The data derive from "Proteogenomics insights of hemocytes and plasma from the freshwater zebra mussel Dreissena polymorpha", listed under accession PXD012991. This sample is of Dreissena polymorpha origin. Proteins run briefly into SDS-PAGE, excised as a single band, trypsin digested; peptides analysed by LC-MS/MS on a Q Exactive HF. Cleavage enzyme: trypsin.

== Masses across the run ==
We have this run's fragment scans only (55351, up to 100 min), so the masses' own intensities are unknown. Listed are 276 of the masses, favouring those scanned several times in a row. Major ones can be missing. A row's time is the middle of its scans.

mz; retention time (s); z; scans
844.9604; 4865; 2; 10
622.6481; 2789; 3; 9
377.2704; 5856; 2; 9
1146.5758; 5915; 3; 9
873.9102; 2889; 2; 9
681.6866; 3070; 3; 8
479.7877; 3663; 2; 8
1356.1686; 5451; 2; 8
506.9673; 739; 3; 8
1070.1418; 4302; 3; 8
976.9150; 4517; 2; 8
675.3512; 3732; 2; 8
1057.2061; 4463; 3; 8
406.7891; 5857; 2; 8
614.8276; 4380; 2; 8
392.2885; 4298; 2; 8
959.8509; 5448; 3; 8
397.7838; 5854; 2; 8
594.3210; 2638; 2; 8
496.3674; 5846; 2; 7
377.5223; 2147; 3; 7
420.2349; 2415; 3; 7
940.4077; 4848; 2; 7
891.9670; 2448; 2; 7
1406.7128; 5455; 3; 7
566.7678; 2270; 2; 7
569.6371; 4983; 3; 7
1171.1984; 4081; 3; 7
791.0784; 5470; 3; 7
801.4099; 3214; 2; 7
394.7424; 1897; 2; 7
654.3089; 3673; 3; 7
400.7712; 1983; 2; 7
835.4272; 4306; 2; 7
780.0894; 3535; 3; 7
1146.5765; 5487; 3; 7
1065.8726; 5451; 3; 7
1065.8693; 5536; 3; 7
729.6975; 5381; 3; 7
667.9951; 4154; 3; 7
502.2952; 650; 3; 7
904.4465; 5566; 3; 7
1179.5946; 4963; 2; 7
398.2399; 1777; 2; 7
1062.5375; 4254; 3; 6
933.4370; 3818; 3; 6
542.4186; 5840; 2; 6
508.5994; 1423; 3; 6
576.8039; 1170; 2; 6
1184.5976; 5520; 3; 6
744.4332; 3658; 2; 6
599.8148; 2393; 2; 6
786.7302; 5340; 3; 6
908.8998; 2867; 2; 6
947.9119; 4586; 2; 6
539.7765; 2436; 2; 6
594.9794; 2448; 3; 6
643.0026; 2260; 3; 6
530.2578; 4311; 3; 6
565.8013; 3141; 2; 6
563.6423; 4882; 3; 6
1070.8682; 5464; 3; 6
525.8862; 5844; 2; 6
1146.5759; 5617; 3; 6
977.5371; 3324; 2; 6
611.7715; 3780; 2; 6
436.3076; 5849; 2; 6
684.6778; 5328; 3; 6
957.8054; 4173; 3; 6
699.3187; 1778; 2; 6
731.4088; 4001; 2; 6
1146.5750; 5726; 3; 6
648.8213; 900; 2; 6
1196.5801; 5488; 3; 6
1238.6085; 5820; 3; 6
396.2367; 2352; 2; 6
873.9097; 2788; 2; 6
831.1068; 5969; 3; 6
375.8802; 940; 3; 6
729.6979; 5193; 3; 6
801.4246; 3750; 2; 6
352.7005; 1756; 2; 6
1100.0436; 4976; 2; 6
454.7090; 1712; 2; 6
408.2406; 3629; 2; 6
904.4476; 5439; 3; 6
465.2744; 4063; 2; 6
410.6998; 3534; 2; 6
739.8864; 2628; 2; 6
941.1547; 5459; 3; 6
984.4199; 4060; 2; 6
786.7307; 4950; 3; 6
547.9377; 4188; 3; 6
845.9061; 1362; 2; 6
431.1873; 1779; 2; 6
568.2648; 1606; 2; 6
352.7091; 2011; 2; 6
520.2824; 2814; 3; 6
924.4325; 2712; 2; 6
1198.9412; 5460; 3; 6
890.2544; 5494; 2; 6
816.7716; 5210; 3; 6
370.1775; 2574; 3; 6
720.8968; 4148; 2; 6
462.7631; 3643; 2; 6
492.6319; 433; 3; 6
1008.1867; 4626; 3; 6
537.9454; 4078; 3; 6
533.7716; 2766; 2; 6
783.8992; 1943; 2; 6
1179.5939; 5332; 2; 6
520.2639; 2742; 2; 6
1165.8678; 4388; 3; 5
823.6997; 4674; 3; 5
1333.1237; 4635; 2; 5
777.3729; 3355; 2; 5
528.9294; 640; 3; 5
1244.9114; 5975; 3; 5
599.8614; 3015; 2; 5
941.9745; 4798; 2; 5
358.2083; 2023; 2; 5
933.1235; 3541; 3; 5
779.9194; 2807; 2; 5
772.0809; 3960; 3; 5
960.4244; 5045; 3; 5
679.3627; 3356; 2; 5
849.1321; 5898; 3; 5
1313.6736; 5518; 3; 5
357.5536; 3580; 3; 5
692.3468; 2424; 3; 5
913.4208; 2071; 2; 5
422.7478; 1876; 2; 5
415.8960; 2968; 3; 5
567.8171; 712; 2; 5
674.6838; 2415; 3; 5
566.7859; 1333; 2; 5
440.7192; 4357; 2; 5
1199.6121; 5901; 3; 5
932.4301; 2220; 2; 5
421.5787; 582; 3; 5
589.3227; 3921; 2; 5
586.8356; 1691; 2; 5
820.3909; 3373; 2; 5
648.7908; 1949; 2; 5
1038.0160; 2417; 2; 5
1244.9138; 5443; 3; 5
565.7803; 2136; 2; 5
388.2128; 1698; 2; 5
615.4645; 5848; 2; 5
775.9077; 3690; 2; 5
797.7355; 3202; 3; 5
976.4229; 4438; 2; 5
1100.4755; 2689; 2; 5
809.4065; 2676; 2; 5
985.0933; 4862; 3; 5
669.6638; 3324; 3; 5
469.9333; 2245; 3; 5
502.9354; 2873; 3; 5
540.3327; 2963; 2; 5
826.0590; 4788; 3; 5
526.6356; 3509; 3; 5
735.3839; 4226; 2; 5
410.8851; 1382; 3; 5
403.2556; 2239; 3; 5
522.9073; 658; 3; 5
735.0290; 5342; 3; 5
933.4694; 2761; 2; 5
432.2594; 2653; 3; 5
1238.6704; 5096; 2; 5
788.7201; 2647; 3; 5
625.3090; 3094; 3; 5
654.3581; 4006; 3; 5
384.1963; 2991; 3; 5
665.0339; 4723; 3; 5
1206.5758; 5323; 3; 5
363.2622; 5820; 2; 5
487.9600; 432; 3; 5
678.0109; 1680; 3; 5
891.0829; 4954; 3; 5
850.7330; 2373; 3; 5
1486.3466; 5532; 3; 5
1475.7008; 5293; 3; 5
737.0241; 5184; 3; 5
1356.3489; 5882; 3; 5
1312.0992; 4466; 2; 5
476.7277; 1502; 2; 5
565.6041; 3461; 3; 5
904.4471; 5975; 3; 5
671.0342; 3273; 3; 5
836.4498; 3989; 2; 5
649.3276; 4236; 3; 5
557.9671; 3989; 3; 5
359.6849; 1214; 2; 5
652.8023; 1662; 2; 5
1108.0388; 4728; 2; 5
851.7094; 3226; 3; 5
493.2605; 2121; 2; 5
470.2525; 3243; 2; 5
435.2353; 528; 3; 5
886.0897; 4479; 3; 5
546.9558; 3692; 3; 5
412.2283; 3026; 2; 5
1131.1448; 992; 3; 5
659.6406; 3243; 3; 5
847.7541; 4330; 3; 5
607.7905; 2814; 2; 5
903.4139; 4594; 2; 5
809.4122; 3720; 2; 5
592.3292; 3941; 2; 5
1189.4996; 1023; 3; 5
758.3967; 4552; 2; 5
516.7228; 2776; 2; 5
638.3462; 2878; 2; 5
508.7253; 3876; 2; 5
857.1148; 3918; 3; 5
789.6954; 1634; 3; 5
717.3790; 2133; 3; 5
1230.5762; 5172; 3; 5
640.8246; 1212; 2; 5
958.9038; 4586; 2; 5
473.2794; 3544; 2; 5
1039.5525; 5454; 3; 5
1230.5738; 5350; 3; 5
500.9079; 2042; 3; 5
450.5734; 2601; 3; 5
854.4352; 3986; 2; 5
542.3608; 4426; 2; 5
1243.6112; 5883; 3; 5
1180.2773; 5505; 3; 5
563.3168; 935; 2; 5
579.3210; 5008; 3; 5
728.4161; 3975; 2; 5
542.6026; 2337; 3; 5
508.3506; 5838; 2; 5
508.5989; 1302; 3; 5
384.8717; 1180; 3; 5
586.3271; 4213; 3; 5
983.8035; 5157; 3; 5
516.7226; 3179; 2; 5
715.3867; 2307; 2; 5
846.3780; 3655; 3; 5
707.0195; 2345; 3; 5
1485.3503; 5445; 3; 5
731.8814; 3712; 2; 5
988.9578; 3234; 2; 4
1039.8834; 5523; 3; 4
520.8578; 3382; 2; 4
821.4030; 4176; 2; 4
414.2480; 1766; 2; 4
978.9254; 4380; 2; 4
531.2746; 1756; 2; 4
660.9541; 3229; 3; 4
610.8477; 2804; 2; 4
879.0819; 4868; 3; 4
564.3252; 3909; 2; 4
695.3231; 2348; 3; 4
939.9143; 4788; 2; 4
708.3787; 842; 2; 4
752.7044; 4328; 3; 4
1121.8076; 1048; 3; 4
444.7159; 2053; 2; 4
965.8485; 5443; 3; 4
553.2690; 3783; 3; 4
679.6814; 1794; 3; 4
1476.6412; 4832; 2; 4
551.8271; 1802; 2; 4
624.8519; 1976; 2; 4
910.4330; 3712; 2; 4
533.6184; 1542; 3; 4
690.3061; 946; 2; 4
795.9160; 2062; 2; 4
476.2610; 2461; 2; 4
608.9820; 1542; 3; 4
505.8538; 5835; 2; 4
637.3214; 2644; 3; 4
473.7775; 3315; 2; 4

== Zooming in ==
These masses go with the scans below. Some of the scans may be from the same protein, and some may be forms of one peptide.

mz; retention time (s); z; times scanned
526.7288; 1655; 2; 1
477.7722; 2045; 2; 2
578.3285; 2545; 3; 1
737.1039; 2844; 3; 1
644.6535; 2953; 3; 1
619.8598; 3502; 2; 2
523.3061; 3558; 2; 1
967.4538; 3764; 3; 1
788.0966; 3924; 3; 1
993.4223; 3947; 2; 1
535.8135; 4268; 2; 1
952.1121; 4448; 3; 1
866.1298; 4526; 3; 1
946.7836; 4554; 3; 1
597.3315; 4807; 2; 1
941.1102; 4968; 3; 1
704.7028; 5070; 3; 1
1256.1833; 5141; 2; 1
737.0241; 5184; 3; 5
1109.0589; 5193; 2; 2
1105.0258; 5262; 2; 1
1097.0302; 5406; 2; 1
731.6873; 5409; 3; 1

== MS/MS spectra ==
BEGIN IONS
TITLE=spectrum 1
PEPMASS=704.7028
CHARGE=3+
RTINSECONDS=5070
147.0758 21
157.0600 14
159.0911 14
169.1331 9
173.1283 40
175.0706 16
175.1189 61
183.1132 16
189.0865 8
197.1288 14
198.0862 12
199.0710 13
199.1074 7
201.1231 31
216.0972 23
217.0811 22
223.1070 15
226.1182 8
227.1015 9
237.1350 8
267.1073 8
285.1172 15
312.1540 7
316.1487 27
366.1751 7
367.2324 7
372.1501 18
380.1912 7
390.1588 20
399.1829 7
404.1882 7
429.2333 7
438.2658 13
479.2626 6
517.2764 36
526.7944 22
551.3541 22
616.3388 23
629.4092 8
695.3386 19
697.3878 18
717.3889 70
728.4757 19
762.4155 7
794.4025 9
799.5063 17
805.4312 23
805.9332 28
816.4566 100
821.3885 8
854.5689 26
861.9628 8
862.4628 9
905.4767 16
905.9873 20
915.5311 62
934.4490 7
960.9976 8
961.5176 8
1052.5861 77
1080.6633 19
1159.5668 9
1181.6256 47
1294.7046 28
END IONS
Peptide call: SSQSLSEVLEHVVTVLNDR
How sure: almost certain
Source protein: HECT-type E3 ubiquitin transferase (DPMN_017284, A0A9D4NEX0)
Ion assignments:
y_1	175.12
y_3	404.19
y_4	517.28
y_5	616.34
y_6	717.39
y_7	816.46
y_8	915.53
y_9	1052.59
y_9²⁺	526.79
y_10	1181.63
y_11	1294.70
y_12²⁺	697.39
y_14²⁺	805.43
y_15²⁺	861.96
y_16²⁺	905.48
b_2	175.07
b_4	390.16
b_2-H2O	157.06
b_3-H2O	285.12
b_4-H2O	372.15
a_2	147.08
internal-SL-CO	173.13
internal-SL-H2O	183.11
internal-SE-CO	189.09
internal-SQ-H2O	198.09
internal-SE-H2O	199.07
internal-SL	201.12
internal-SQ	216.10
internal-SE	217.08
internal-HV	237.14
internal-EH	267.11
internal-SEV	316.15
internal-EHV	366.18
internal-LEH	380.19
internal-LSEV	429.23
internal-VLEH	479.26
y_14²⁺ M+1	805.93
y_15²⁺ M+1	862.46

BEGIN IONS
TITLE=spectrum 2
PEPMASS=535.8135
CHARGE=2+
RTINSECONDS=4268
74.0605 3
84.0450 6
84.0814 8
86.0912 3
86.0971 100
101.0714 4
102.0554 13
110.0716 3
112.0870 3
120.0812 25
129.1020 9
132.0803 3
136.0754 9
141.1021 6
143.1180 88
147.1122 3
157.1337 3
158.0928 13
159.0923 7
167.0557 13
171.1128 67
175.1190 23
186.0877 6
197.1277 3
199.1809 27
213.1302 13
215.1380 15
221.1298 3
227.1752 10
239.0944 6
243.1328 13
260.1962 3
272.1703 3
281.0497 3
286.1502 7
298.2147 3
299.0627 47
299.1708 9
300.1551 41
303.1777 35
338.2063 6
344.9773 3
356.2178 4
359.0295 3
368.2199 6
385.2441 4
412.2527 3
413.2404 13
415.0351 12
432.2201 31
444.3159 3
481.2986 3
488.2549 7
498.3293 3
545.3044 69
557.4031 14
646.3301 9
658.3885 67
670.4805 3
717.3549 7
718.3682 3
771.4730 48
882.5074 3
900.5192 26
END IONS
Peptide call: GLELLIEGAR
How sure: almost certain
Source protein: PH domain-containing protein (DPMN_174406, A0A9D4E4K2)
Ion assignments:
y_1	175.12
y_3	303.18
y_4	432.22
y_5	545.30
y_6	658.39
y_7	771.47
y_8	900.52
b_2	171.11
b_3	300.16
b_4	413.24
y_1-NH3	158.09
y_3-NH3	286.15
y_8-H2O	882.51
a_2	143.12
a_4	385.24
internal-LL-CO	199.18
internal-LE-CO	215.14
internal-LL	227.18
internal-LE	243.13
internal-LEL-H2O	338.21
internal-LEL	356.22
Imm-E-H2O	84.05
Imm-L/I	86.10
Imm-E	102.06
Imm-R-NH3	112.09

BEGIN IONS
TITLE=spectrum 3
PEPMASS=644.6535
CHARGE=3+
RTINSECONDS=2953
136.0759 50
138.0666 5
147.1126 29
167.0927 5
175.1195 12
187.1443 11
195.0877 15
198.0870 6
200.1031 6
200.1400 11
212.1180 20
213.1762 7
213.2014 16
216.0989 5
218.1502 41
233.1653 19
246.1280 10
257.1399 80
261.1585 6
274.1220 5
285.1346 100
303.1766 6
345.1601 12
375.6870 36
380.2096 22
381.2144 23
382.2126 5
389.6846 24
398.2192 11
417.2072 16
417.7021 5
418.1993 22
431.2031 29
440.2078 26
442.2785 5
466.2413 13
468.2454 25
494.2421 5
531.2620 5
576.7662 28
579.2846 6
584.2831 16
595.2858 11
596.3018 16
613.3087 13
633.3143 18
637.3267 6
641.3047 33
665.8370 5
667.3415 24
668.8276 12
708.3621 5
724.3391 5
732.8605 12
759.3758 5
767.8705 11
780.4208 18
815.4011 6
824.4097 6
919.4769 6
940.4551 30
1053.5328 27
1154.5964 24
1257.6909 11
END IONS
Peptide call: HFIADGHTLC[Carbamidomethyl]LAQSYAK
How sure: almost certain
Source protein: Aspartate aminotransferase (DPMN_173417, A0A9D4E5F0)
Ion assignments:
y_1	147.11
y_2	218.15
y_3	381.21
y_4	468.25
y_5	596.30
y_6	667.34
y_7	780.42
y_8	940.46
y_9	1053.53
y_10	1154.60
y_14²⁺	767.87
y_15²⁺	824.41
b_2	285.13
b_3	398.22
b_5	584.28
b_6	641.30
b_7²⁺	389.68
b_8²⁺	440.21
b_10²⁺	576.77
b_11²⁺	633.31
b_12²⁺	668.83
b_13²⁺	732.86
y_2-H2O	200.14
y_11-H2O²⁺	637.33
y_12-H2O²⁺	665.84
y_15-H2O²⁺	815.40
b_3-H2O	380.21
b_8-H2O²⁺	431.20
b_13-NH3²⁺	724.34
a_2	257.14
a_6	613.31
internal-GH-CO	167.09
internal-GH	195.09
internal-QS-H2O	198.09
internal-AQ	200.10
internal-QS	216.10
internal-FI-CO	233.17
internal-LC[Carbamidomethyl]-CO	246.13
internal-FI	261.16
internal-LC[Carbamidomethyl]	274.12
internal-C[Carbamidomethyl]LA	345.16
Imm-Y	136.08

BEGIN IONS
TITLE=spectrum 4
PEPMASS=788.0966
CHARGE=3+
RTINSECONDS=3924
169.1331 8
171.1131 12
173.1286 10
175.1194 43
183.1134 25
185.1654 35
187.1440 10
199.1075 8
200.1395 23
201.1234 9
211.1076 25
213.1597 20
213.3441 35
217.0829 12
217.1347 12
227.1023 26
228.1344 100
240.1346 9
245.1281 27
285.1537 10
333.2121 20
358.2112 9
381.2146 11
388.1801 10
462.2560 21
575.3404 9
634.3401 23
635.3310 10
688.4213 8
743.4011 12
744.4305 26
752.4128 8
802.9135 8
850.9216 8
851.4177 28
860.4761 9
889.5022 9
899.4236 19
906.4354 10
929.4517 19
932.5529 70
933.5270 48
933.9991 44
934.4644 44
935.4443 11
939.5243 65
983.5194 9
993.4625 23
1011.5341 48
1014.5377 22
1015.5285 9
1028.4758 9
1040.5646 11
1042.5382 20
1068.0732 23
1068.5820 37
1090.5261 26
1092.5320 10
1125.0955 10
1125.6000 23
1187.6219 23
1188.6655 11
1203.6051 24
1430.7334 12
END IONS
Peptide call: INLGVGAYRDDAGKPFILESVK
How sure: highly likely
Source protein: Aspartate aminotransferase (DPMN_173417, A0A9D4E5F0)
Ion assignments:
y_3	333.21
y_4	462.26
y_5	575.34
y_6	688.42
y_19²⁺	1011.53
y_20²⁺	1068.07
y_21²⁺	1125.10
b_2	228.13
b_14	1430.73
b_19²⁺	1015.53
b_2-NH3	211.11
b_4-NH3	381.21
b_10-NH3	1042.54
a_2	200.14
internal-NLG	285.15
internal-PFI	358.21
y_20²⁺ M+1	1068.58
y_21²⁺ M+1	1125.60

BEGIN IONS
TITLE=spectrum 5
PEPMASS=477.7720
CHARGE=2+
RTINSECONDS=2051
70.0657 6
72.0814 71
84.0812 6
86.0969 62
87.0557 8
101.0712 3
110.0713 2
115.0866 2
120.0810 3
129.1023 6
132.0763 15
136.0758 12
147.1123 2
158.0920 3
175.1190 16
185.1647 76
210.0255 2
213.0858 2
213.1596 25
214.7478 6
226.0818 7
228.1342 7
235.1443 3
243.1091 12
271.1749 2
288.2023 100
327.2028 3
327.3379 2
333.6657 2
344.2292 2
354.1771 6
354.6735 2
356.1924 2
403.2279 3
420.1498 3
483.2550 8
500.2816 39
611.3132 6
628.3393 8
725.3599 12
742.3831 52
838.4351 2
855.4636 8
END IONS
Peptide call: VLNQPDLR
How sure: almost certain
Source protein: Aspartate aminotransferase (DPMN_173417, A0A9D4E5F0)
Ion assignments:
y_1	175.12
y_2	288.20
y_3	403.23
y_4	500.28
y_5	628.34
y_6	742.38
y_7	855.46
b_2	213.16
b_3	327.20
y_1-NH3	158.09
y_2-NH3	271.17
y_4-NH3	483.26
y_5-NH3	611.31
y_6-NH3	725.36
y_7-NH3	838.44
a_2	185.16
internal-PD	213.09
internal-LN	228.13
internal-NQ	243.11
internal-LNQ	356.19
Imm-P	70.07
Imm-V	72.08
Imm-L/I	86.10
Imm-N	87.06
Imm-Q	101.07

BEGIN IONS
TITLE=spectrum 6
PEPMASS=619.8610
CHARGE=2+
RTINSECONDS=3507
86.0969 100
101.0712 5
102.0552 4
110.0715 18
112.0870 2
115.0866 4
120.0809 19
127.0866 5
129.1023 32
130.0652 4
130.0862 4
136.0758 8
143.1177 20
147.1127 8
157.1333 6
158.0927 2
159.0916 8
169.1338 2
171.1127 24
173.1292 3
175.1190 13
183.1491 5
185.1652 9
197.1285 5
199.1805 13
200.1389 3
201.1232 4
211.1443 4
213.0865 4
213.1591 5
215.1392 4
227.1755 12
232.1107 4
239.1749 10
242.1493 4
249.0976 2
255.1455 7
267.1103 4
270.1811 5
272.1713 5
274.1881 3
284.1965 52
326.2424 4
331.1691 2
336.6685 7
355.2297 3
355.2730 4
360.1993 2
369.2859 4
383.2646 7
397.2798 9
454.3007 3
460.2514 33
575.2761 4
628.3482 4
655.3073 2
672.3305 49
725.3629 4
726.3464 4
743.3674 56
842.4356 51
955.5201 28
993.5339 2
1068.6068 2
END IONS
Peptide call: GIILVAPDTSPR
How sure: almost certain
Source protein: S-formylglutathione hydrolase (DPMN_143380, A0A9D4JJM2)
Ion assignments:
y_1	175.12
y_2	272.17
y_4	460.25
y_5	575.28
y_6	672.33
y_6²⁺	336.67
y_7	743.37
y_8	842.44
y_9	955.52
y_10	1068.61
b_2	171.11
b_3	284.20
b_4	397.28
y_1-NH3	158.09
y_2-NH3	255.15
y_6-NH3	655.31
y_7-H2O	725.36
y_7-NH3	726.35
a_2	143.12
a_4	369.29
internal-LV-CO	185.17
internal-II-CO	199.18
internal-PD	213.09
internal-LV	213.16
internal-II	227.18
internal-ILV	326.24
Imm-L/I	86.10
Imm-R-NH3	112.09

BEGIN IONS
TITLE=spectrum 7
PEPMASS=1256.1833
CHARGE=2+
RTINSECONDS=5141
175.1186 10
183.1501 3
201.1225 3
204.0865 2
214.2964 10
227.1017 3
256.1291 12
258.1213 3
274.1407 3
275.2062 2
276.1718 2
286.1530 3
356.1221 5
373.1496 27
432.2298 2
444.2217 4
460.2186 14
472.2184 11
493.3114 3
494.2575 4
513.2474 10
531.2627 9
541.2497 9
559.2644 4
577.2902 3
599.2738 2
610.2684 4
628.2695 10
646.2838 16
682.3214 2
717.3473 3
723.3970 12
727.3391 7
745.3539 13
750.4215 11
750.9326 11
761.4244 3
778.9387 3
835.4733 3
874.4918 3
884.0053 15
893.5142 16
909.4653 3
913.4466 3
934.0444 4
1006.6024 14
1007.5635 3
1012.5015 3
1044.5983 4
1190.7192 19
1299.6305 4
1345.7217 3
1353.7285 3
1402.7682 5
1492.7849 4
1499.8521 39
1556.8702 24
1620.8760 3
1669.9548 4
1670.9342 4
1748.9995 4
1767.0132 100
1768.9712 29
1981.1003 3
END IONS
Peptide call: SSVWADVPLGPPDAILGITEAFKK
How sure: almost certain
Source protein: Aspartate aminotransferase (DPMN_173417, A0A9D4E5F0)
Ion assignments:
y_2	275.21
y_4	493.31
y_6	723.40
y_8	893.51
y_9	1006.60
y_11	1190.72
y_13	1402.77
y_14	1499.85
y_14²⁺	750.42
y_15	1556.87
y_15²⁺	778.94
y_16	1669.95
y_16²⁺	835.47
y_17	1767.01
y_17²⁺	884.01
y_19	1981.10
b_3	274.14
b_4	460.22
b_5	531.26
b_6	646.28
b_7	745.35
b_10	1012.50
y_17-H2O	1749.00
b_3-H2O	256.13
b_5-H2O	513.25
b_6-H2O	628.27
b_7-H2O	727.34
internal-FK	276.17
internal-VW	286.15
internal-WAD	373.15
internal-SVWA	444.22
internal-VWAD	472.22
internal-PPDAI	494.26

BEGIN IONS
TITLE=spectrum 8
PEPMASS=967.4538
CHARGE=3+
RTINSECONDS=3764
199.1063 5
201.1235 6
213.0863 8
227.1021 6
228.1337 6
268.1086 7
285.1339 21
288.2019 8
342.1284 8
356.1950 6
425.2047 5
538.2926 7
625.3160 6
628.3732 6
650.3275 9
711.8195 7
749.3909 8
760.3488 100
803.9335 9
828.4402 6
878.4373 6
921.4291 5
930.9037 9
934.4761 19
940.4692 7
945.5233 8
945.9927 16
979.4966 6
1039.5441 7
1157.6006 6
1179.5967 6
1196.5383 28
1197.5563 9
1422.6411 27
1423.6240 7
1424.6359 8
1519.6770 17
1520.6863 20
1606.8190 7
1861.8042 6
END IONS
Peptide call: IEEQLAQQVPDEPPEGC[Carbamidomethyl]TEVTC[Carbamidomethyl]TLR with an M+1 precursor
How sure: highly likely
Source protein: FAS-associated factor 1 (DPMN_084905, A0A9D4BJT8)
Ion assignments:
y_2	288.20
y_5	650.33
y_6	749.39
y_7	878.44
y_8	979.50
y_10	1196.54
y_12	1422.64
y_12²⁺	711.82
y_13	1519.68
y_13²⁺	760.35
y_16²⁺	930.90
b_8	940.47
b_9	1039.54
internal-EP-CO	199.11
internal-VT	201.12
internal-PD	213.09
internal-EP	227.10
internal-QV	228.13
internal-PDE	342.13
internal-QQV	356.20
y_13 M+1	1520.69

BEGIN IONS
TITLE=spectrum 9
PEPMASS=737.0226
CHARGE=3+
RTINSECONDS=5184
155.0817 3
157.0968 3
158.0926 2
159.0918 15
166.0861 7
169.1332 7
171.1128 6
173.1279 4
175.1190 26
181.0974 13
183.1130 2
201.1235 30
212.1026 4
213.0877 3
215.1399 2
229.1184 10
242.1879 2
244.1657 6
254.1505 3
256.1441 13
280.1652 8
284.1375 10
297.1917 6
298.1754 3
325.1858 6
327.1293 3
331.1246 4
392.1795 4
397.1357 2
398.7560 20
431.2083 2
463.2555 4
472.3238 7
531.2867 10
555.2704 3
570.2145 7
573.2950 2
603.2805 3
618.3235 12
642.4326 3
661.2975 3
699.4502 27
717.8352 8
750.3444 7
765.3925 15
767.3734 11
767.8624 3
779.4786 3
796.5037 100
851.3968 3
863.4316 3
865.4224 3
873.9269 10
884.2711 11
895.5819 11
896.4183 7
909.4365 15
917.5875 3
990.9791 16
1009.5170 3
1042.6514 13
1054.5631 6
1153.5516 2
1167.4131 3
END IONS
Peptide call: VGEC[Carbamidomethyl]MC[Carbamidomethyl]M[Oxidation]PWFVPGGLLALR
How sure: about even
Competing matches: VGEC[Carbamidomethyl]M[Oxidation]C[Carbamidomethyl]MPWFVPGGLLALR, about even
Localization is not certain.
Source protein: Cornifelin (DPMN_054661, A0A9D4CPW3)
Ion assignments, taking the likeliest candidate:
y_1	175.12
y_4	472.32
y_6	642.43
y_7	699.45
y_8	796.50
y_8²⁺	398.76
y_9	895.58
y_10	1042.65
b_2	157.10
b_7	884.27
b_9	1167.41
y_1-NH3	158.09
y_8-NH3	779.48
y_15-NH3²⁺	873.93
internal-PG	155.08
internal-GL	171.11
internal-PGG	212.10
internal-VPG	254.15
internal-PW-CO	256.14
internal-PW	284.14
internal-PGGL	325.19
internal-PWF	431.21
Imm-W	159.09

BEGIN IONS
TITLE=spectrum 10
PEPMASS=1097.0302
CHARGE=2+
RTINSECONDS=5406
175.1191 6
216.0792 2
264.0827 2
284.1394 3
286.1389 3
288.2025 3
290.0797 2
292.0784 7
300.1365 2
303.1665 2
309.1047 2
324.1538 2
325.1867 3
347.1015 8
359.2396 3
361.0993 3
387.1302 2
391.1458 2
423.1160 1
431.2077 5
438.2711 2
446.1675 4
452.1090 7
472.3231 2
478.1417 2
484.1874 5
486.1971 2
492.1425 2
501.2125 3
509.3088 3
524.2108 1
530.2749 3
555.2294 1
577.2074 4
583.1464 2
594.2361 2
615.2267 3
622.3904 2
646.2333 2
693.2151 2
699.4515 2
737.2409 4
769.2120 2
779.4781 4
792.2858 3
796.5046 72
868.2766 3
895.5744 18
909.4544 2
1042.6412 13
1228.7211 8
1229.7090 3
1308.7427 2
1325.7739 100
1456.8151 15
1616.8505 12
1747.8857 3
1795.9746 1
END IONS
Peptide call: VGEC[Carbamidomethyl]MC[Carbamidomethyl]MPWFVPGGLLALR
How sure: almost certain
Source protein: Cornifelin (DPMN_054661, A0A9D4CPW3)
Ion assignments:
y_1	175.12
y_2	288.20
y_3	359.24
y_4	472.32
y_7	699.45
y_8	796.50
y_9	895.57
y_10	1042.64
y_11	1228.72
y_12	1325.77
y_13	1456.82
y_14	1616.85
y_15	1747.89
b_3	286.14
b_4	446.17
b_5	577.21
b_6	737.24
b_7	868.28
y_8-NH3	779.48
y_12-NH3	1308.74
internal-C[Carbamidomethyl]M-CO	264.08
internal-PW	284.14
internal-EC[Carbamidomethyl]	290.08
internal-C[Carbamidomethyl]M	292.08
internal-PGGL	325.19
internal-GEC[Carbamidomethyl]	347.10
internal-MC[Carbamidomethyl]M	423.12
internal-PWF	431.21
internal-PGGLL	438.27
internal-C[Carbamidomethyl]MC[Carbamidomethyl]	452.11
internal-GEC[Carbamidomethyl]M	478.14
internal-PGGLLA	509.31
internal-PWFV	530.27
internal-C[Carbamidomethyl]MC[Carbamidomethyl]M	583.15

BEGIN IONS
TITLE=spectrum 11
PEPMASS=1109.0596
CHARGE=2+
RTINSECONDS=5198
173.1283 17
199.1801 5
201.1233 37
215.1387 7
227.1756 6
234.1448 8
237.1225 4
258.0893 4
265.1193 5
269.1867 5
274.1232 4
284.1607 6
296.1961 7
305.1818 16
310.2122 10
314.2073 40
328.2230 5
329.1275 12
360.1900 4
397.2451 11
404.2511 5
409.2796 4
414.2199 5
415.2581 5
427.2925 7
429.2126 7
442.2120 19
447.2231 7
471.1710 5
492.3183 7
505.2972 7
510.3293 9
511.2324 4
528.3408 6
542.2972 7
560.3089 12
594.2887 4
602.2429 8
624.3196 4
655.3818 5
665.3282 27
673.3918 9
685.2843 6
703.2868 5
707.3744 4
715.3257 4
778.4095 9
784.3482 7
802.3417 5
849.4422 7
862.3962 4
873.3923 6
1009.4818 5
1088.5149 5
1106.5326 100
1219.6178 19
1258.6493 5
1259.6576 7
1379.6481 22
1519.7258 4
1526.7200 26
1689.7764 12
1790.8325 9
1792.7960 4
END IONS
Peptide call: SLLLTYFC[Carbamidomethyl]LPC[Carbamidomethyl]AIC[Carbamidomethyl]TVASK
How sure: almost certain
Source protein: Cornifelin (DPMN_054661, A0A9D4CPW3)
Ion assignments:
y_2	234.14
y_3	305.18
y_4	404.25
y_5	505.30
y_6	665.33
y_7	778.41
y_8	849.44
y_9	1009.48
y_10	1106.53
y_11	1219.62
y_12	1379.65
y_13	1526.72
y_14	1689.78
y_15	1790.83
b_2	201.12
b_3	314.21
b_4	427.29
b_5	528.34
y_10-H2O	1088.51
b_3-H2O	296.20
b_4-H2O	409.28
b_5-H2O	510.33
b_6-H2O	673.39
a_2	173.13
internal-LL-CO	199.18
internal-LT	215.14
internal-LL	227.18
internal-TY-CO	237.12
internal-PC[Carbamidomethyl]	258.09
internal-TY	265.12
internal-C[Carbamidomethyl]L	274.12
internal-LLT-H2O	310.21
internal-LLT	328.22
internal-PC[Carbamidomethyl]A	329.13
internal-LPC[Carbamidomethyl]A	442.21
internal-YFC[Carbamidomethyl]	471.17
internal-PC[Carbamidomethyl]AIC[Carbamidomethyl]	602.24
internal-PC[Carbamidomethyl]AIC[Carbamidomethyl]T	703.29

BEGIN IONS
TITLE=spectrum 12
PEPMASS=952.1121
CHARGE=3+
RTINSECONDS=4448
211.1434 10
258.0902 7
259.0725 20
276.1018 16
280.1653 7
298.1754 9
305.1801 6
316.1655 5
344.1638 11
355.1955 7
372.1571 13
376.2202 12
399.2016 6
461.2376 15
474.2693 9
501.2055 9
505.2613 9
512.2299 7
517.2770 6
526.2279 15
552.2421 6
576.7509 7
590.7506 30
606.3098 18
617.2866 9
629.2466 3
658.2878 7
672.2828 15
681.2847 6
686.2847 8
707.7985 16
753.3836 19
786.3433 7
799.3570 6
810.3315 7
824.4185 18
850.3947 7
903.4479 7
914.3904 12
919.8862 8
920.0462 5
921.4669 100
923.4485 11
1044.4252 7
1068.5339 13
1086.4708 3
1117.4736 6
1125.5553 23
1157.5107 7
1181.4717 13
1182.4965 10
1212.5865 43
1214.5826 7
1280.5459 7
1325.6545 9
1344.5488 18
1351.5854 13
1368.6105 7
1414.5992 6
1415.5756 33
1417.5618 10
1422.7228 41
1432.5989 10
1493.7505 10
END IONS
Peptide call: QM[Oxidation]IEEGLDHEYAPISGFPAFTEASAK
How sure: almost certain
Source protein: Aspartate aminotransferase (DPMN_173417, A0A9D4E5F0)
Ion assignments:
y_3	305.18
y_4	376.22
y_5	505.26
y_6	606.31
y_7	753.38
y_8	824.42
y_9	921.47
y_9²⁺	461.24
y_10	1068.53
y_11	1125.56
y_12	1212.59
y_13	1325.65
y_14	1422.72
y_15	1493.75
b_2	276.10
b_11²⁺	681.28
b_12	1432.60
y_9-H2O	903.45
b_2-H2O	258.09
b_2-NH3	259.07
b_3-NH3	372.16
b_4-NH3	501.21
b_6-H2O	686.28
b_7-H2O	799.36
b_8-H2O	914.39
b_9-H2O²⁺	526.23
b_10-NH3	1181.47
b_10-H2O²⁺	590.75
b_11-NH3	1344.55
b_11-H2O²⁺	672.28
b_12-CH4SO	1368.61
b_12-H2O	1414.60
b_12-NH3	1415.58
b_12-H2O²⁺	707.80
internal-PI	211.14
internal-PIS-H2O	280.17
internal-PIS	298.18
internal-FPA	316.17
internal-PISG	355.20

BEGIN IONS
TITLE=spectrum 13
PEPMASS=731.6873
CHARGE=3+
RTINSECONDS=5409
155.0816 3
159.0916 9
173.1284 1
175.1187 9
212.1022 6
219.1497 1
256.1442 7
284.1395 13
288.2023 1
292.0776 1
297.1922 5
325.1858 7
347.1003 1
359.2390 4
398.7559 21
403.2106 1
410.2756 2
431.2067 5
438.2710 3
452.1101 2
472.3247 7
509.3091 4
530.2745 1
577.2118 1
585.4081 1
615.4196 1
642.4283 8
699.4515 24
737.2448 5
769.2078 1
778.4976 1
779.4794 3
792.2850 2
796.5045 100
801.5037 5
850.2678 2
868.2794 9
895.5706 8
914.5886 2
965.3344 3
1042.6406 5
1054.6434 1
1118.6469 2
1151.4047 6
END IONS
Same neutral mass as scan 10, in a different charge state and at about the same time. Recurring here: that scan's y_1, y_2, y_3, y_4, y_7, y_8, y_9 and y_10.
Peptide call: VGEC[Carbamidomethyl]MC[Carbamidomethyl]MPWFVPGGLLALR
How sure: almost certain
Source protein: Cornifelin (DPMN_054661, A0A9D4CPW3)
Ion assignments:
y_1	175.12
y_2	288.20
y_3	359.24
y_4	472.32
y_5	585.41
y_6	642.43
y_7	699.45
y_8	796.50
y_8²⁺	398.76
y_9	895.57
y_10	1042.64
b_5	577.21
b_6	737.24
b_7	868.28
b_8	965.33
b_9	1151.40
y_8-NH3	779.48
b_7-H2O	850.27
internal-PG	155.08
internal-PGG	212.10
internal-PW-CO	256.14
internal-PW	284.14
internal-C[Carbamidomethyl]M	292.08
internal-PGGL	325.19
internal-GEC[Carbamidomethyl]	347.10
internal-PWF	431.21
internal-PGGLL	438.27
internal-C[Carbamidomethyl]MC[Carbamidomethyl]	452.11
internal-PGGLLA	509.31
internal-PWFV	530.27
Imm-W	159.09

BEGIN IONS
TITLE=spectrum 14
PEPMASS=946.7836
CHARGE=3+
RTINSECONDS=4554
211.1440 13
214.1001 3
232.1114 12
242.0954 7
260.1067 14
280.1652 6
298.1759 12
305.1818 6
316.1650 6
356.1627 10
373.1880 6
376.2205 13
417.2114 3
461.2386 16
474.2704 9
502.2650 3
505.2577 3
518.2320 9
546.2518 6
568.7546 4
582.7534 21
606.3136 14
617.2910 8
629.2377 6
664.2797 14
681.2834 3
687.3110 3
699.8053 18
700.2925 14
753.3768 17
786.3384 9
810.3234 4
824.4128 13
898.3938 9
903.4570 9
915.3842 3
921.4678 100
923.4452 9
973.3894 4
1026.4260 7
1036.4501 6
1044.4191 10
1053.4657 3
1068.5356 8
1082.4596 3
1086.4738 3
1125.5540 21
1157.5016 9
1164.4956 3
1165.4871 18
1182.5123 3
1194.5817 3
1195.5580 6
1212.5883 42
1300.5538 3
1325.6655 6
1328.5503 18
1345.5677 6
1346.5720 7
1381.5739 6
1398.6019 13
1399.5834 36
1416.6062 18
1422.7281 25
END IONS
Compared with scan 12, the neutral mass is about 15.99 Da lighter. Recurring here: scan 12's y_8, y_9, y_9²⁺, y_10, y_11, y_12, y_13 and y_14. Moved by the same mass: that scan's b_12 to 1416.61.
Peptide call: QMIEEGLDHEYAPISGFPAFTEASAK
How sure: almost certain
Source protein: Aspartate aminotransferase (DPMN_173417, A0A9D4E5F0)
Ion assignments:
y_3	305.18
y_4	376.22
y_5	505.26
y_6	606.31
y_7	753.38
y_8	824.41
y_9	921.47
y_9²⁺	461.24
y_10	1068.54
y_11	1125.55
y_12	1212.59
y_13	1325.67
y_14	1422.73
b_2	260.11
b_3	373.19
b_9	1053.47
b_10	1182.51
b_11	1345.57
b_12	1416.61
y_9-H2O	903.46
y_12-H2O	1194.58
y_12-NH3	1195.56
b_2-H2O	242.10
b_3-NH3	356.16
b_8-H2O	898.39
b_9-NH3	1036.45
b_9-H2O²⁺	518.23
b_10-H2O	1164.50
b_10-NH3	1165.49
b_10-H2O²⁺	582.75
b_11-NH3	1328.55
b_11-H2O²⁺	664.28
b_12-H2O	1398.60
b_12-NH3	1399.58
b_12-H2O²⁺	699.81
b_12-NH3²⁺	700.29
a_2	232.11
internal-PI	211.14
internal-PIS-H2O	280.17
internal-PIS	298.18
internal-FPA	316.17
internal-PAFT	417.21
internal-PISGF	502.27
internal-PAFTE	546.25
internal-PAFTEA	617.29
b_11 M+1	1346.57

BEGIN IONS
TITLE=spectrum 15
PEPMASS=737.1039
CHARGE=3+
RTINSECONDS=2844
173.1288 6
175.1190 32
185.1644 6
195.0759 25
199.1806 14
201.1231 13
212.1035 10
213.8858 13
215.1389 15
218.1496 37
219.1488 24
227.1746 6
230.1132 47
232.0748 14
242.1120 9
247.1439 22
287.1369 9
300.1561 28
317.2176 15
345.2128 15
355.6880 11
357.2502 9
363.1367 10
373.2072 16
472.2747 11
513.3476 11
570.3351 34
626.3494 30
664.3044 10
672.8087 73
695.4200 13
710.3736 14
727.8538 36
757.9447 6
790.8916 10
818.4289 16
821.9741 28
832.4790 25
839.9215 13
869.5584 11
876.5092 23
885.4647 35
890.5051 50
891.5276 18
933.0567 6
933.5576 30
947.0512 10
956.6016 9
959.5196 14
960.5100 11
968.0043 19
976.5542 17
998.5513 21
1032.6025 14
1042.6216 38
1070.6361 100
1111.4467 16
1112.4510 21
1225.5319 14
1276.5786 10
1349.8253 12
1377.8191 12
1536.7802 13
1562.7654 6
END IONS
Peptide call: ILIRPIYSNPPIHGAHIVAK
How sure: almost certain
Source protein: Aspartate aminotransferase (DPMN_173417, A0A9D4E5F0)
Ion assignments:
y_2	218.15
y_3	317.22
y_7	695.42
y_8	832.48
y_10	1042.62
y_11²⁺	570.34
b_2	227.17
b_7	869.56
b_8	956.60
b_9	1070.64
b_12	1377.82
b_13²⁺	757.94
b_15²⁺	821.97
b_16²⁺	890.51
b_17²⁺	947.05
y_2-NH3	201.12
a_2	199.18
a_12	1349.83

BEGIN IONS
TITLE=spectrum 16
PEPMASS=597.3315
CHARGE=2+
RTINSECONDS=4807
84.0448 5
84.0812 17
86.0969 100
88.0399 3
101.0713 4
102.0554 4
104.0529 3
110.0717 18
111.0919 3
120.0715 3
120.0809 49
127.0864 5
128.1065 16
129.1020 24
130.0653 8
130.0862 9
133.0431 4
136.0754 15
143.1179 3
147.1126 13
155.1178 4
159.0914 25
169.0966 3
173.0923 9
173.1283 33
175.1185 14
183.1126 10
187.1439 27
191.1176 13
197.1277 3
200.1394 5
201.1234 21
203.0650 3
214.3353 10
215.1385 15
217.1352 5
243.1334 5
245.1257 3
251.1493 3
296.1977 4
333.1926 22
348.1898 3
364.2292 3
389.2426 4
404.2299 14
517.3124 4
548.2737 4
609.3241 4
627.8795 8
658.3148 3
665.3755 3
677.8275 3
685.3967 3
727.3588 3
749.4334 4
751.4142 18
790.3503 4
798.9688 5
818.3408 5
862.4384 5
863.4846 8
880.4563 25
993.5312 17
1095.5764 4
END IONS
Peptide call: VTIESFLAWK
How sure: almost certain
Source protein: RWD domain-containing protein (DPMN_053337, A0A9D4CN51)
Ion assignments:
y_1	147.11
y_2	333.19
y_3	404.23
y_4	517.31
y_6	751.41
y_7	880.46
y_8	993.53
b_2	201.12
y_1-H2O	129.10
y_1-NH3	130.09
y_7-H2O	862.44
b_2-H2O	183.11
b_3-H2O	296.20
a_2	173.13
internal-TI-CO	187.14
internal-TI-H2O	197.13
internal-TI	215.14
internal-IE	243.13
internal-SFL	348.19
Imm-E-H2O	84.04
Imm-K-NH3	84.08
Imm-L/I	86.10
Imm-E	102.06
Imm-F	120.08
Imm-W	159.09

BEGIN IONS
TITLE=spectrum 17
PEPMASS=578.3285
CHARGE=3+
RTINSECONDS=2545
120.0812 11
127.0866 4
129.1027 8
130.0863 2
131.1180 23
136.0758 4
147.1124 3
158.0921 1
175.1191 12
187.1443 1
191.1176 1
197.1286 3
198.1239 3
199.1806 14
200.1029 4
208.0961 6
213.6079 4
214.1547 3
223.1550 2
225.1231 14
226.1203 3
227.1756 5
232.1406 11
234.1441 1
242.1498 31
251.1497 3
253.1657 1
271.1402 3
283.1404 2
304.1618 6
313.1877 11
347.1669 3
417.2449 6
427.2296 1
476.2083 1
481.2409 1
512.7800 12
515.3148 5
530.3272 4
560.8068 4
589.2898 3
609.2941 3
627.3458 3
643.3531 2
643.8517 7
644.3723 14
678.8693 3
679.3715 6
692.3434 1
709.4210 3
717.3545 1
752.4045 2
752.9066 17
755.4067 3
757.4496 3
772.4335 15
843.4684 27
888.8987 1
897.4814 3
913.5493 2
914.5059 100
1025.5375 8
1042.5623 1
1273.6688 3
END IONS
Peptide call: unknown
Some peaks fit a peptide that may have been co-isolated: LQAAQNLIER (2+), giving y_1 175.12, b_2 242.15, y_2 304.16, b_3 313.19, y_3 417.24, y_4 530.33, y_5 644.37, y_6 772.43, y_7 843.47, y_8 914.51, y_9 1042.56

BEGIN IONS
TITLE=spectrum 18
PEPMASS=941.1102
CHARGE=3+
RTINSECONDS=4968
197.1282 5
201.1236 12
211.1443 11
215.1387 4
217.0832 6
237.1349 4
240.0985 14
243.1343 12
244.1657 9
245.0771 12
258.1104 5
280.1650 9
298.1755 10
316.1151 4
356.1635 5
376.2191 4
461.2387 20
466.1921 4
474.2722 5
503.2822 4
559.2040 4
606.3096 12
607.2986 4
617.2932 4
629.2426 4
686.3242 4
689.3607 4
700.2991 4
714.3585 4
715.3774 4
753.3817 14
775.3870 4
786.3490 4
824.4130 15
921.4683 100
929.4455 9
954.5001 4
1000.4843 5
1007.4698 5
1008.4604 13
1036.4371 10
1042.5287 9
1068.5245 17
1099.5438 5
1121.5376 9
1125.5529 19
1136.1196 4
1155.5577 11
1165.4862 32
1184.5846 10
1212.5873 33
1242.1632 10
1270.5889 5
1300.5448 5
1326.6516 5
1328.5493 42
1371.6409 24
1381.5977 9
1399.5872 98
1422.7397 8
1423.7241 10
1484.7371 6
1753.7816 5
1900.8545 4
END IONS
Relative to scan 14, this peptide measures about 17.02 Da lighter. Shared peaks include scan 14's y_7, y_8, y_9, y_9²⁺, y_10, y_11, y_12 and y_14. Moved by the same mass: that scan's b_3 to 356.16, b_9 to 1036.44, b_10 to 1165.49, b_11 to 1328.55, b_12 to 1399.59.
Peptide call: [Gln->pyro-Glu]-QMIEEGLDHEYAPISGFPAFTEASAK
How sure: almost certain
Source protein: Aspartate aminotransferase (DPMN_173417, A0A9D4E5F0)
Ion assignments:
y_4	376.22
y_6	606.31
y_7	753.38
y_8	824.41
y_9	921.47
y_9²⁺	461.24
y_10	1068.52
y_11	1125.55
y_12	1212.59
y_14	1422.74
b_3	356.16
b_9	1036.44
b_10	1165.49
b_11	1328.55
b_12	1399.59
b_12²⁺	700.30
b_16	1753.78
b_17	1900.85
y_2-NH3	201.12
b_12-H2O	1381.60
a_11	1300.54
internal-PI	211.14
internal-IE-CO	215.14
internal-IE	243.13
internal-PIS-H2O	280.17
internal-PIS	298.18
internal-EEG	316.12
internal-PAFTEA	617.29

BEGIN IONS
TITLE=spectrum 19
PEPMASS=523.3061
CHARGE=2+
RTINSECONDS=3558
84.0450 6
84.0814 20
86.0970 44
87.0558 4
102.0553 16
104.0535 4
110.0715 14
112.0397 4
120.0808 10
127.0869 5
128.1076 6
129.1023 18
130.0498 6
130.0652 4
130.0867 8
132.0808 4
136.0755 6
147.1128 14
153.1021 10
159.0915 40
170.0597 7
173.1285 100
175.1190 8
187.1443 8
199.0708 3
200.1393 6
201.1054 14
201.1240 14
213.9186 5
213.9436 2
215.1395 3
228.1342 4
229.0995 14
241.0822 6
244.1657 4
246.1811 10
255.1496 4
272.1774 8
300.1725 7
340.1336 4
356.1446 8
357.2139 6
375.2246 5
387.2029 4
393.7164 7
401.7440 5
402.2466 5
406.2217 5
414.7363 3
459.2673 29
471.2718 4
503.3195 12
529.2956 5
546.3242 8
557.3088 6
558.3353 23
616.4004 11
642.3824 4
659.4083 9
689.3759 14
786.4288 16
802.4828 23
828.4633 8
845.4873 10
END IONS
Peptide call: SIWLK[Carbamyl]EVK
How sure: highly likely
Source protein: Aspartate aminotransferase (DPMN_173417, A0A9D4E5F0)
Ion assignments:
y_1	147.11
y_2	246.18
y_3	375.22
y_4	546.32
y_5	659.41
y_6	845.49
b_2	201.12
b_3	387.20
y_1-H2O	129.10
y_1-NH3	130.09
y_3-H2O	357.21
y_4-NH3	529.30
y_5-NH3	642.38
y_6-NH3	828.46
y_6-NH3²⁺	414.74
y_7-NH3²⁺	471.27
a_2	173.13
internal-IW-CO	272.18
internal-IW	300.17
Imm-E-H2O	84.05
Imm-K-NH3	84.08
Imm-L/I	86.10
Imm-E	102.06
Imm-W	159.09

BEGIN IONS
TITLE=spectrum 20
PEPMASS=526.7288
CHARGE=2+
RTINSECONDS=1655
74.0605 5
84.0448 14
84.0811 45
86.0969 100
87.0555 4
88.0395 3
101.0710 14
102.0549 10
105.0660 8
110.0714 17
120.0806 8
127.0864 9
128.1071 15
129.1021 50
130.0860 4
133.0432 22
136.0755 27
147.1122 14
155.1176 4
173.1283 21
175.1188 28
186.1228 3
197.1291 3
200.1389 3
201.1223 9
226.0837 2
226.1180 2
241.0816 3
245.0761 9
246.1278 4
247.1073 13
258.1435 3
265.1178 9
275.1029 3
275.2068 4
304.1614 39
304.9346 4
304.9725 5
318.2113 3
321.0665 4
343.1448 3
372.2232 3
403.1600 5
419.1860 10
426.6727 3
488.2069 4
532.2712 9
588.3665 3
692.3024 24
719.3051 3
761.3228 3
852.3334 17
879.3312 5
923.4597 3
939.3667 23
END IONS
Peptide call: LSC[Carbamidomethyl]C[Carbamidomethyl]IDER
How sure: almost certain
Source protein: RWD domain-containing protein (DPMN_053337, A0A9D4CN51)
Ion assignments:
y_1	175.12
y_2	304.16
y_3	419.19
y_4	532.27
y_5	692.30
y_6	852.33
y_6²⁺	426.67
y_7	939.37
b_2	201.12
b_3-H2O	343.14
a_2	173.13
internal-DE	245.08
internal-C[Carbamidomethyl]C[Carbamidomethyl]	321.07
Imm-E-H2O	84.04
Imm-L/I	86.10
Imm-D	88.04
Imm-E	102.05
Imm-C(cam)	133.04

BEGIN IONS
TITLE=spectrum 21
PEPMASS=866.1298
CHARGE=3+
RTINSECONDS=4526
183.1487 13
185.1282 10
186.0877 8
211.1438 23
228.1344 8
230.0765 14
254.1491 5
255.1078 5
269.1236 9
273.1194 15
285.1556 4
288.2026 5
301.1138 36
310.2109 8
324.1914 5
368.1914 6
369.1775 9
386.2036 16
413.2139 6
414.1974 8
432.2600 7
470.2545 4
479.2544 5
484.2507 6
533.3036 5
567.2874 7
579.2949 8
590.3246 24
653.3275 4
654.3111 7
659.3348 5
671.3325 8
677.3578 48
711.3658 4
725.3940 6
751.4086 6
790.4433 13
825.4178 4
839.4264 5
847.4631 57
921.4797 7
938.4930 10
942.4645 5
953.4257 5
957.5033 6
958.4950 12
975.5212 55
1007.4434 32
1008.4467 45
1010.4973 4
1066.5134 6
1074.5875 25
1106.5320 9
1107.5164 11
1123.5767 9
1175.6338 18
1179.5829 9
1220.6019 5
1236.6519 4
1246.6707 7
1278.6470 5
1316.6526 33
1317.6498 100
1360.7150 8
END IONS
Peptide call: LALGDNSPAVAGGLNATVQGISGTGSLR
How sure: almost certain
Source protein: Aspartate aminotransferase (DPMN_173417, A0A9D4E5F0)
Ion assignments:
y_2	288.20
y_4	432.26
y_5	533.30
y_6	590.32
y_7	677.36
y_8	790.44
y_9	847.46
y_10	975.52
y_11	1074.59
y_12	1175.63
y_13	1246.67
y_14	1360.72
b_2	185.13
b_5	470.25
b_7	671.33
b_9	839.43
b_10	938.49
b_13	1123.58
b_14	1236.65
y_10-H2O	957.50
y_10-NH3	958.50
y_10-H2O²⁺	479.25
b_7-H2O	653.33
b_7-NH3	654.31
internal-NA	186.09
internal-LN	228.13
internal-DN	230.08
internal-GLN	285.16
internal-NATV	386.20

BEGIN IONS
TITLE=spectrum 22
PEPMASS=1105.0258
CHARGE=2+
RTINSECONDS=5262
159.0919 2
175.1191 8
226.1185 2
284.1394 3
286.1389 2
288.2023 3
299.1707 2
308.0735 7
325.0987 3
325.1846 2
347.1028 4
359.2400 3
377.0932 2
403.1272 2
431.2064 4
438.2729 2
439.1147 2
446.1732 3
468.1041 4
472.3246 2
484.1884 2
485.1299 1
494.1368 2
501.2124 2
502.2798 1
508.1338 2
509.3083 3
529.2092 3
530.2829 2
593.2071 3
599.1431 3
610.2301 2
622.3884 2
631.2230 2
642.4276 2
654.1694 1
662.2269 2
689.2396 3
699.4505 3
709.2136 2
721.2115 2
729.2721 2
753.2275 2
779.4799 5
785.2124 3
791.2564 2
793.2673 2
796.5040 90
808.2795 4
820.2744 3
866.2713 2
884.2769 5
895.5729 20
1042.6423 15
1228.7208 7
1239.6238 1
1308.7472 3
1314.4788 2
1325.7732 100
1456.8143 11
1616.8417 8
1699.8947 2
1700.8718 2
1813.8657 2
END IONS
Against scan 10, this peptide measures about 15.99 Da heavier. The peaks in common include that scan's y_7, y_8, y_9, y_10, y_11, y_12, y_13 and y_14. Moved by the same mass: scan 10's b_5 to 593.21, b_7 to 884.28.
Peptide call: VGEC[Carbamidomethyl]M[Oxidation]C[Carbamidomethyl]MPWFVPGGLLALR
How sure: almost certain
Source protein: Cornifelin (DPMN_054661, A0A9D4CPW3)
Ion assignments:
y_1	175.12
y_2	288.20
y_3	359.24
y_4	472.32
y_6	642.43
y_7	699.45
y_8	796.50
y_9	895.57
y_10	1042.64
y_11	1228.72
y_12	1325.77
y_13	1456.81
y_14	1616.84
b_3	286.14
b_4	446.17
b_5	593.21
b_7	884.28
b_10	1314.48
y_8-NH3	779.48
y_12-NH3	1308.75
b_5-CH4SO	529.21
b_6-CH4SO	689.24
b_7-CH4SO	820.27
b_7-H2O	866.27
internal-PW	284.14
internal-C[Carbamidomethyl]M[Oxidation]	308.07
internal-PGGL	325.18
internal-GEC[Carbamidomethyl]	347.10
internal-PWF	431.21
internal-PGGLL	438.27
internal-M[Oxidation]C[Carbamidomethyl]M	439.11
internal-C[Carbamidomethyl]M[Oxidation]C[Carbamidomethyl]	468.10
internal-GEC[Carbamidomethyl]M[Oxidation]	494.14
internal-PGGLLA	509.31
internal-C[Carbamidomethyl]M[Oxidation]C[Carbamidomethyl]M	599.14
Imm-W	159.09

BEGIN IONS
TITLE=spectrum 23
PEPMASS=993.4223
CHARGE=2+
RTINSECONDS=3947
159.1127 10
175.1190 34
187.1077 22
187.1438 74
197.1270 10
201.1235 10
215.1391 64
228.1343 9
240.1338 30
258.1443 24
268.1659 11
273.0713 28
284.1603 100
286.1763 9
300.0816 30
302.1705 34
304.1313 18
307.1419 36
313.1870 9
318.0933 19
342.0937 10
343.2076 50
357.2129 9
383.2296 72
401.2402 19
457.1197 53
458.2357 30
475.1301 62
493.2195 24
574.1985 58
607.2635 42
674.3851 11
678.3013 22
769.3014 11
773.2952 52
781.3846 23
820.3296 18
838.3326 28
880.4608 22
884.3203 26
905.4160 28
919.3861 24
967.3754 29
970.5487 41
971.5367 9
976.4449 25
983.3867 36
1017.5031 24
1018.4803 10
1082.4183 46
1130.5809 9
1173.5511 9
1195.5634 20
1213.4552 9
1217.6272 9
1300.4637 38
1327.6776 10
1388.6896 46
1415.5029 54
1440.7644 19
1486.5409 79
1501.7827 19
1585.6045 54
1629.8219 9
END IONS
Peptide call: TLSVVADSMDEC[Carbamidomethyl]ANWC[Carbamidomethyl]K
How sure: almost certain
Source protein: PH domain-containing protein (DPMN_174406, A0A9D4E4K2)
Ion assignments:
y_2	307.14
y_3	493.22
y_4	607.26
y_5	678.30
y_6	838.33
y_7	967.38
y_9	1213.46
y_10	1300.46
y_11	1415.50
y_12	1486.54
y_13	1585.60
b_2	215.14
b_3	302.17
b_4	401.24
b_2-H2O	197.13
b_3-H2O	284.16
b_4-H2O	383.23
a_2	187.14
internal-SV-CO	159.11
internal-SV	187.11
internal-LS	201.12
internal-SVV-H2O	268.17
internal-SVV	286.18
internal-SVVA	357.21

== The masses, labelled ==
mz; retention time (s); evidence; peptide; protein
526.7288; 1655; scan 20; LSC[Carbamidomethyl]C[Carbamidomethyl]IDER; RWD domain-containing protein (A0A9D4CN51)
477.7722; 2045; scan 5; VLNQPDLR; Aspartate aminotransferase (A0A9D4E5F0)
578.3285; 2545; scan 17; unassigned; -
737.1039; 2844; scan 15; ILIRPIYSNPPIHGAHIVAK; Aspartate aminotransferase (A0A9D4E5F0)
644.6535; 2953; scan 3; HFIADGHTLC[Carbamidomethyl]LAQSYAK; Aspartate aminotransferase (A0A9D4E5F0)
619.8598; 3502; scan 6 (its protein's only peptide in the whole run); GIILVAPDTSPR; S-formylglutathione hydrolase (A0A9D4JJM2) (rests on one peptide)
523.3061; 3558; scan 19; SIWLK[Carbamyl]EVK; Aspartate aminotransferase (A0A9D4E5F0)
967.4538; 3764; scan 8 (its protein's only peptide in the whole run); IEEQLAQQVPDEPPEGC[Carbamidomethyl]TEVTC[Carbamidomethyl]TLR with an M+1 precursor; FAS-associated factor 1 (A0A9D4BJT8) (rests on one peptide)
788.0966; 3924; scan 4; INLGVGAYRDDAGKPFILESVK; Aspartate aminotransferase (A0A9D4E5F0)
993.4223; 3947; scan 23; TLSVVADSMDEC[Carbamidomethyl]ANWC[Carbamidomethyl]K; PH domain-containing protein (A0A9D4E4K2)
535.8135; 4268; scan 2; GLELLIEGAR; PH domain-containing protein (A0A9D4E4K2)
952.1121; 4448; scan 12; QM[Oxidation]IEEGLDHEYAPISGFPAFTEASAK; Aspartate aminotransferase (A0A9D4E5F0)
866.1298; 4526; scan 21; LALGDNSPAVAGGLNATVQGISGTGSLR; Aspartate aminotransferase (A0A9D4E5F0)
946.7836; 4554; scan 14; QMIEEGLDHEYAPISGFPAFTEASAK; Aspartate aminotransferase (A0A9D4E5F0)
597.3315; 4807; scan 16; VTIESFLAWK; RWD domain-containing protein (A0A9D4CN51)
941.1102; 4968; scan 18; [Gln->pyro-Glu]-QMIEEGLDHEYAPISGFPAFTEASAK; Aspartate aminotransferase (A0A9D4E5F0)
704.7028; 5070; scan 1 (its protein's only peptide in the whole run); SSQSLSEVLEHVVTVLNDR; HECT-type E3 ubiquitin transferase (A0A9D4NEX0) (rests on one peptide)
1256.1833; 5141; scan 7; SSVWADVPLGPPDAILGITEAFKK; Aspartate aminotransferase (A0A9D4E5F0)
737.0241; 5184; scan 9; VGEC[Carbamidomethyl]MC[Carbamidomethyl]M[Oxidation]PWFVPGGLLALR (site uncertain); Cornifelin (A0A9D4CPW3)
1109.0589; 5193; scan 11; SLLLTYFC[Carbamidomethyl]LPC[Carbamidomethyl]AIC[Carbamidomethyl]TVASK; Cornifelin (A0A9D4CPW3)
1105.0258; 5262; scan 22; VGEC[Carbamidomethyl]M[Oxidation]C[Carbamidomethyl]MPWFVPGGLLALR; Cornifelin (A0A9D4CPW3)
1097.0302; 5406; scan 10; VGEC[Carbamidomethyl]MC[Carbamidomethyl]MPWFVPGGLLALR; Cornifelin (A0A9D4CPW3)
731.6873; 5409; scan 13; VGEC[Carbamidomethyl]MC[Carbamidomethyl]MPWFVPGGLLALR; Cornifelin (A0A9D4CPW3)

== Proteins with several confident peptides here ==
- Scans 2 and 23: 2 peptides of PH domain-containing protein (DPMN_174406, A0A9D4E4K2). These scans cover residues 45-71 of its 150 residues.
- Scans 3, 4, 5, 7, 12, 14, 15, 18, 19 and 21: 8 peptides of Aspartate aminotransferase (DPMN_173417, A0A9D4E5F0). These scans cover residues 30-53, 60-81, 86-139, 263-279 and 310-345 of its 437 residues.
- Scans 9, 10, 11, 13 and 22: 2 peptides of Cornifelin (DPMN_054661, A0A9D4CPW3). These scans cover residues 69-106 of its 146 residues.
- Scans 16 and 20: 2 peptides of RWD domain-containing protein (DPMN_053337, A0A9D4CN51). These scans cover residues 115-122 and 150-159 of its 233 residues.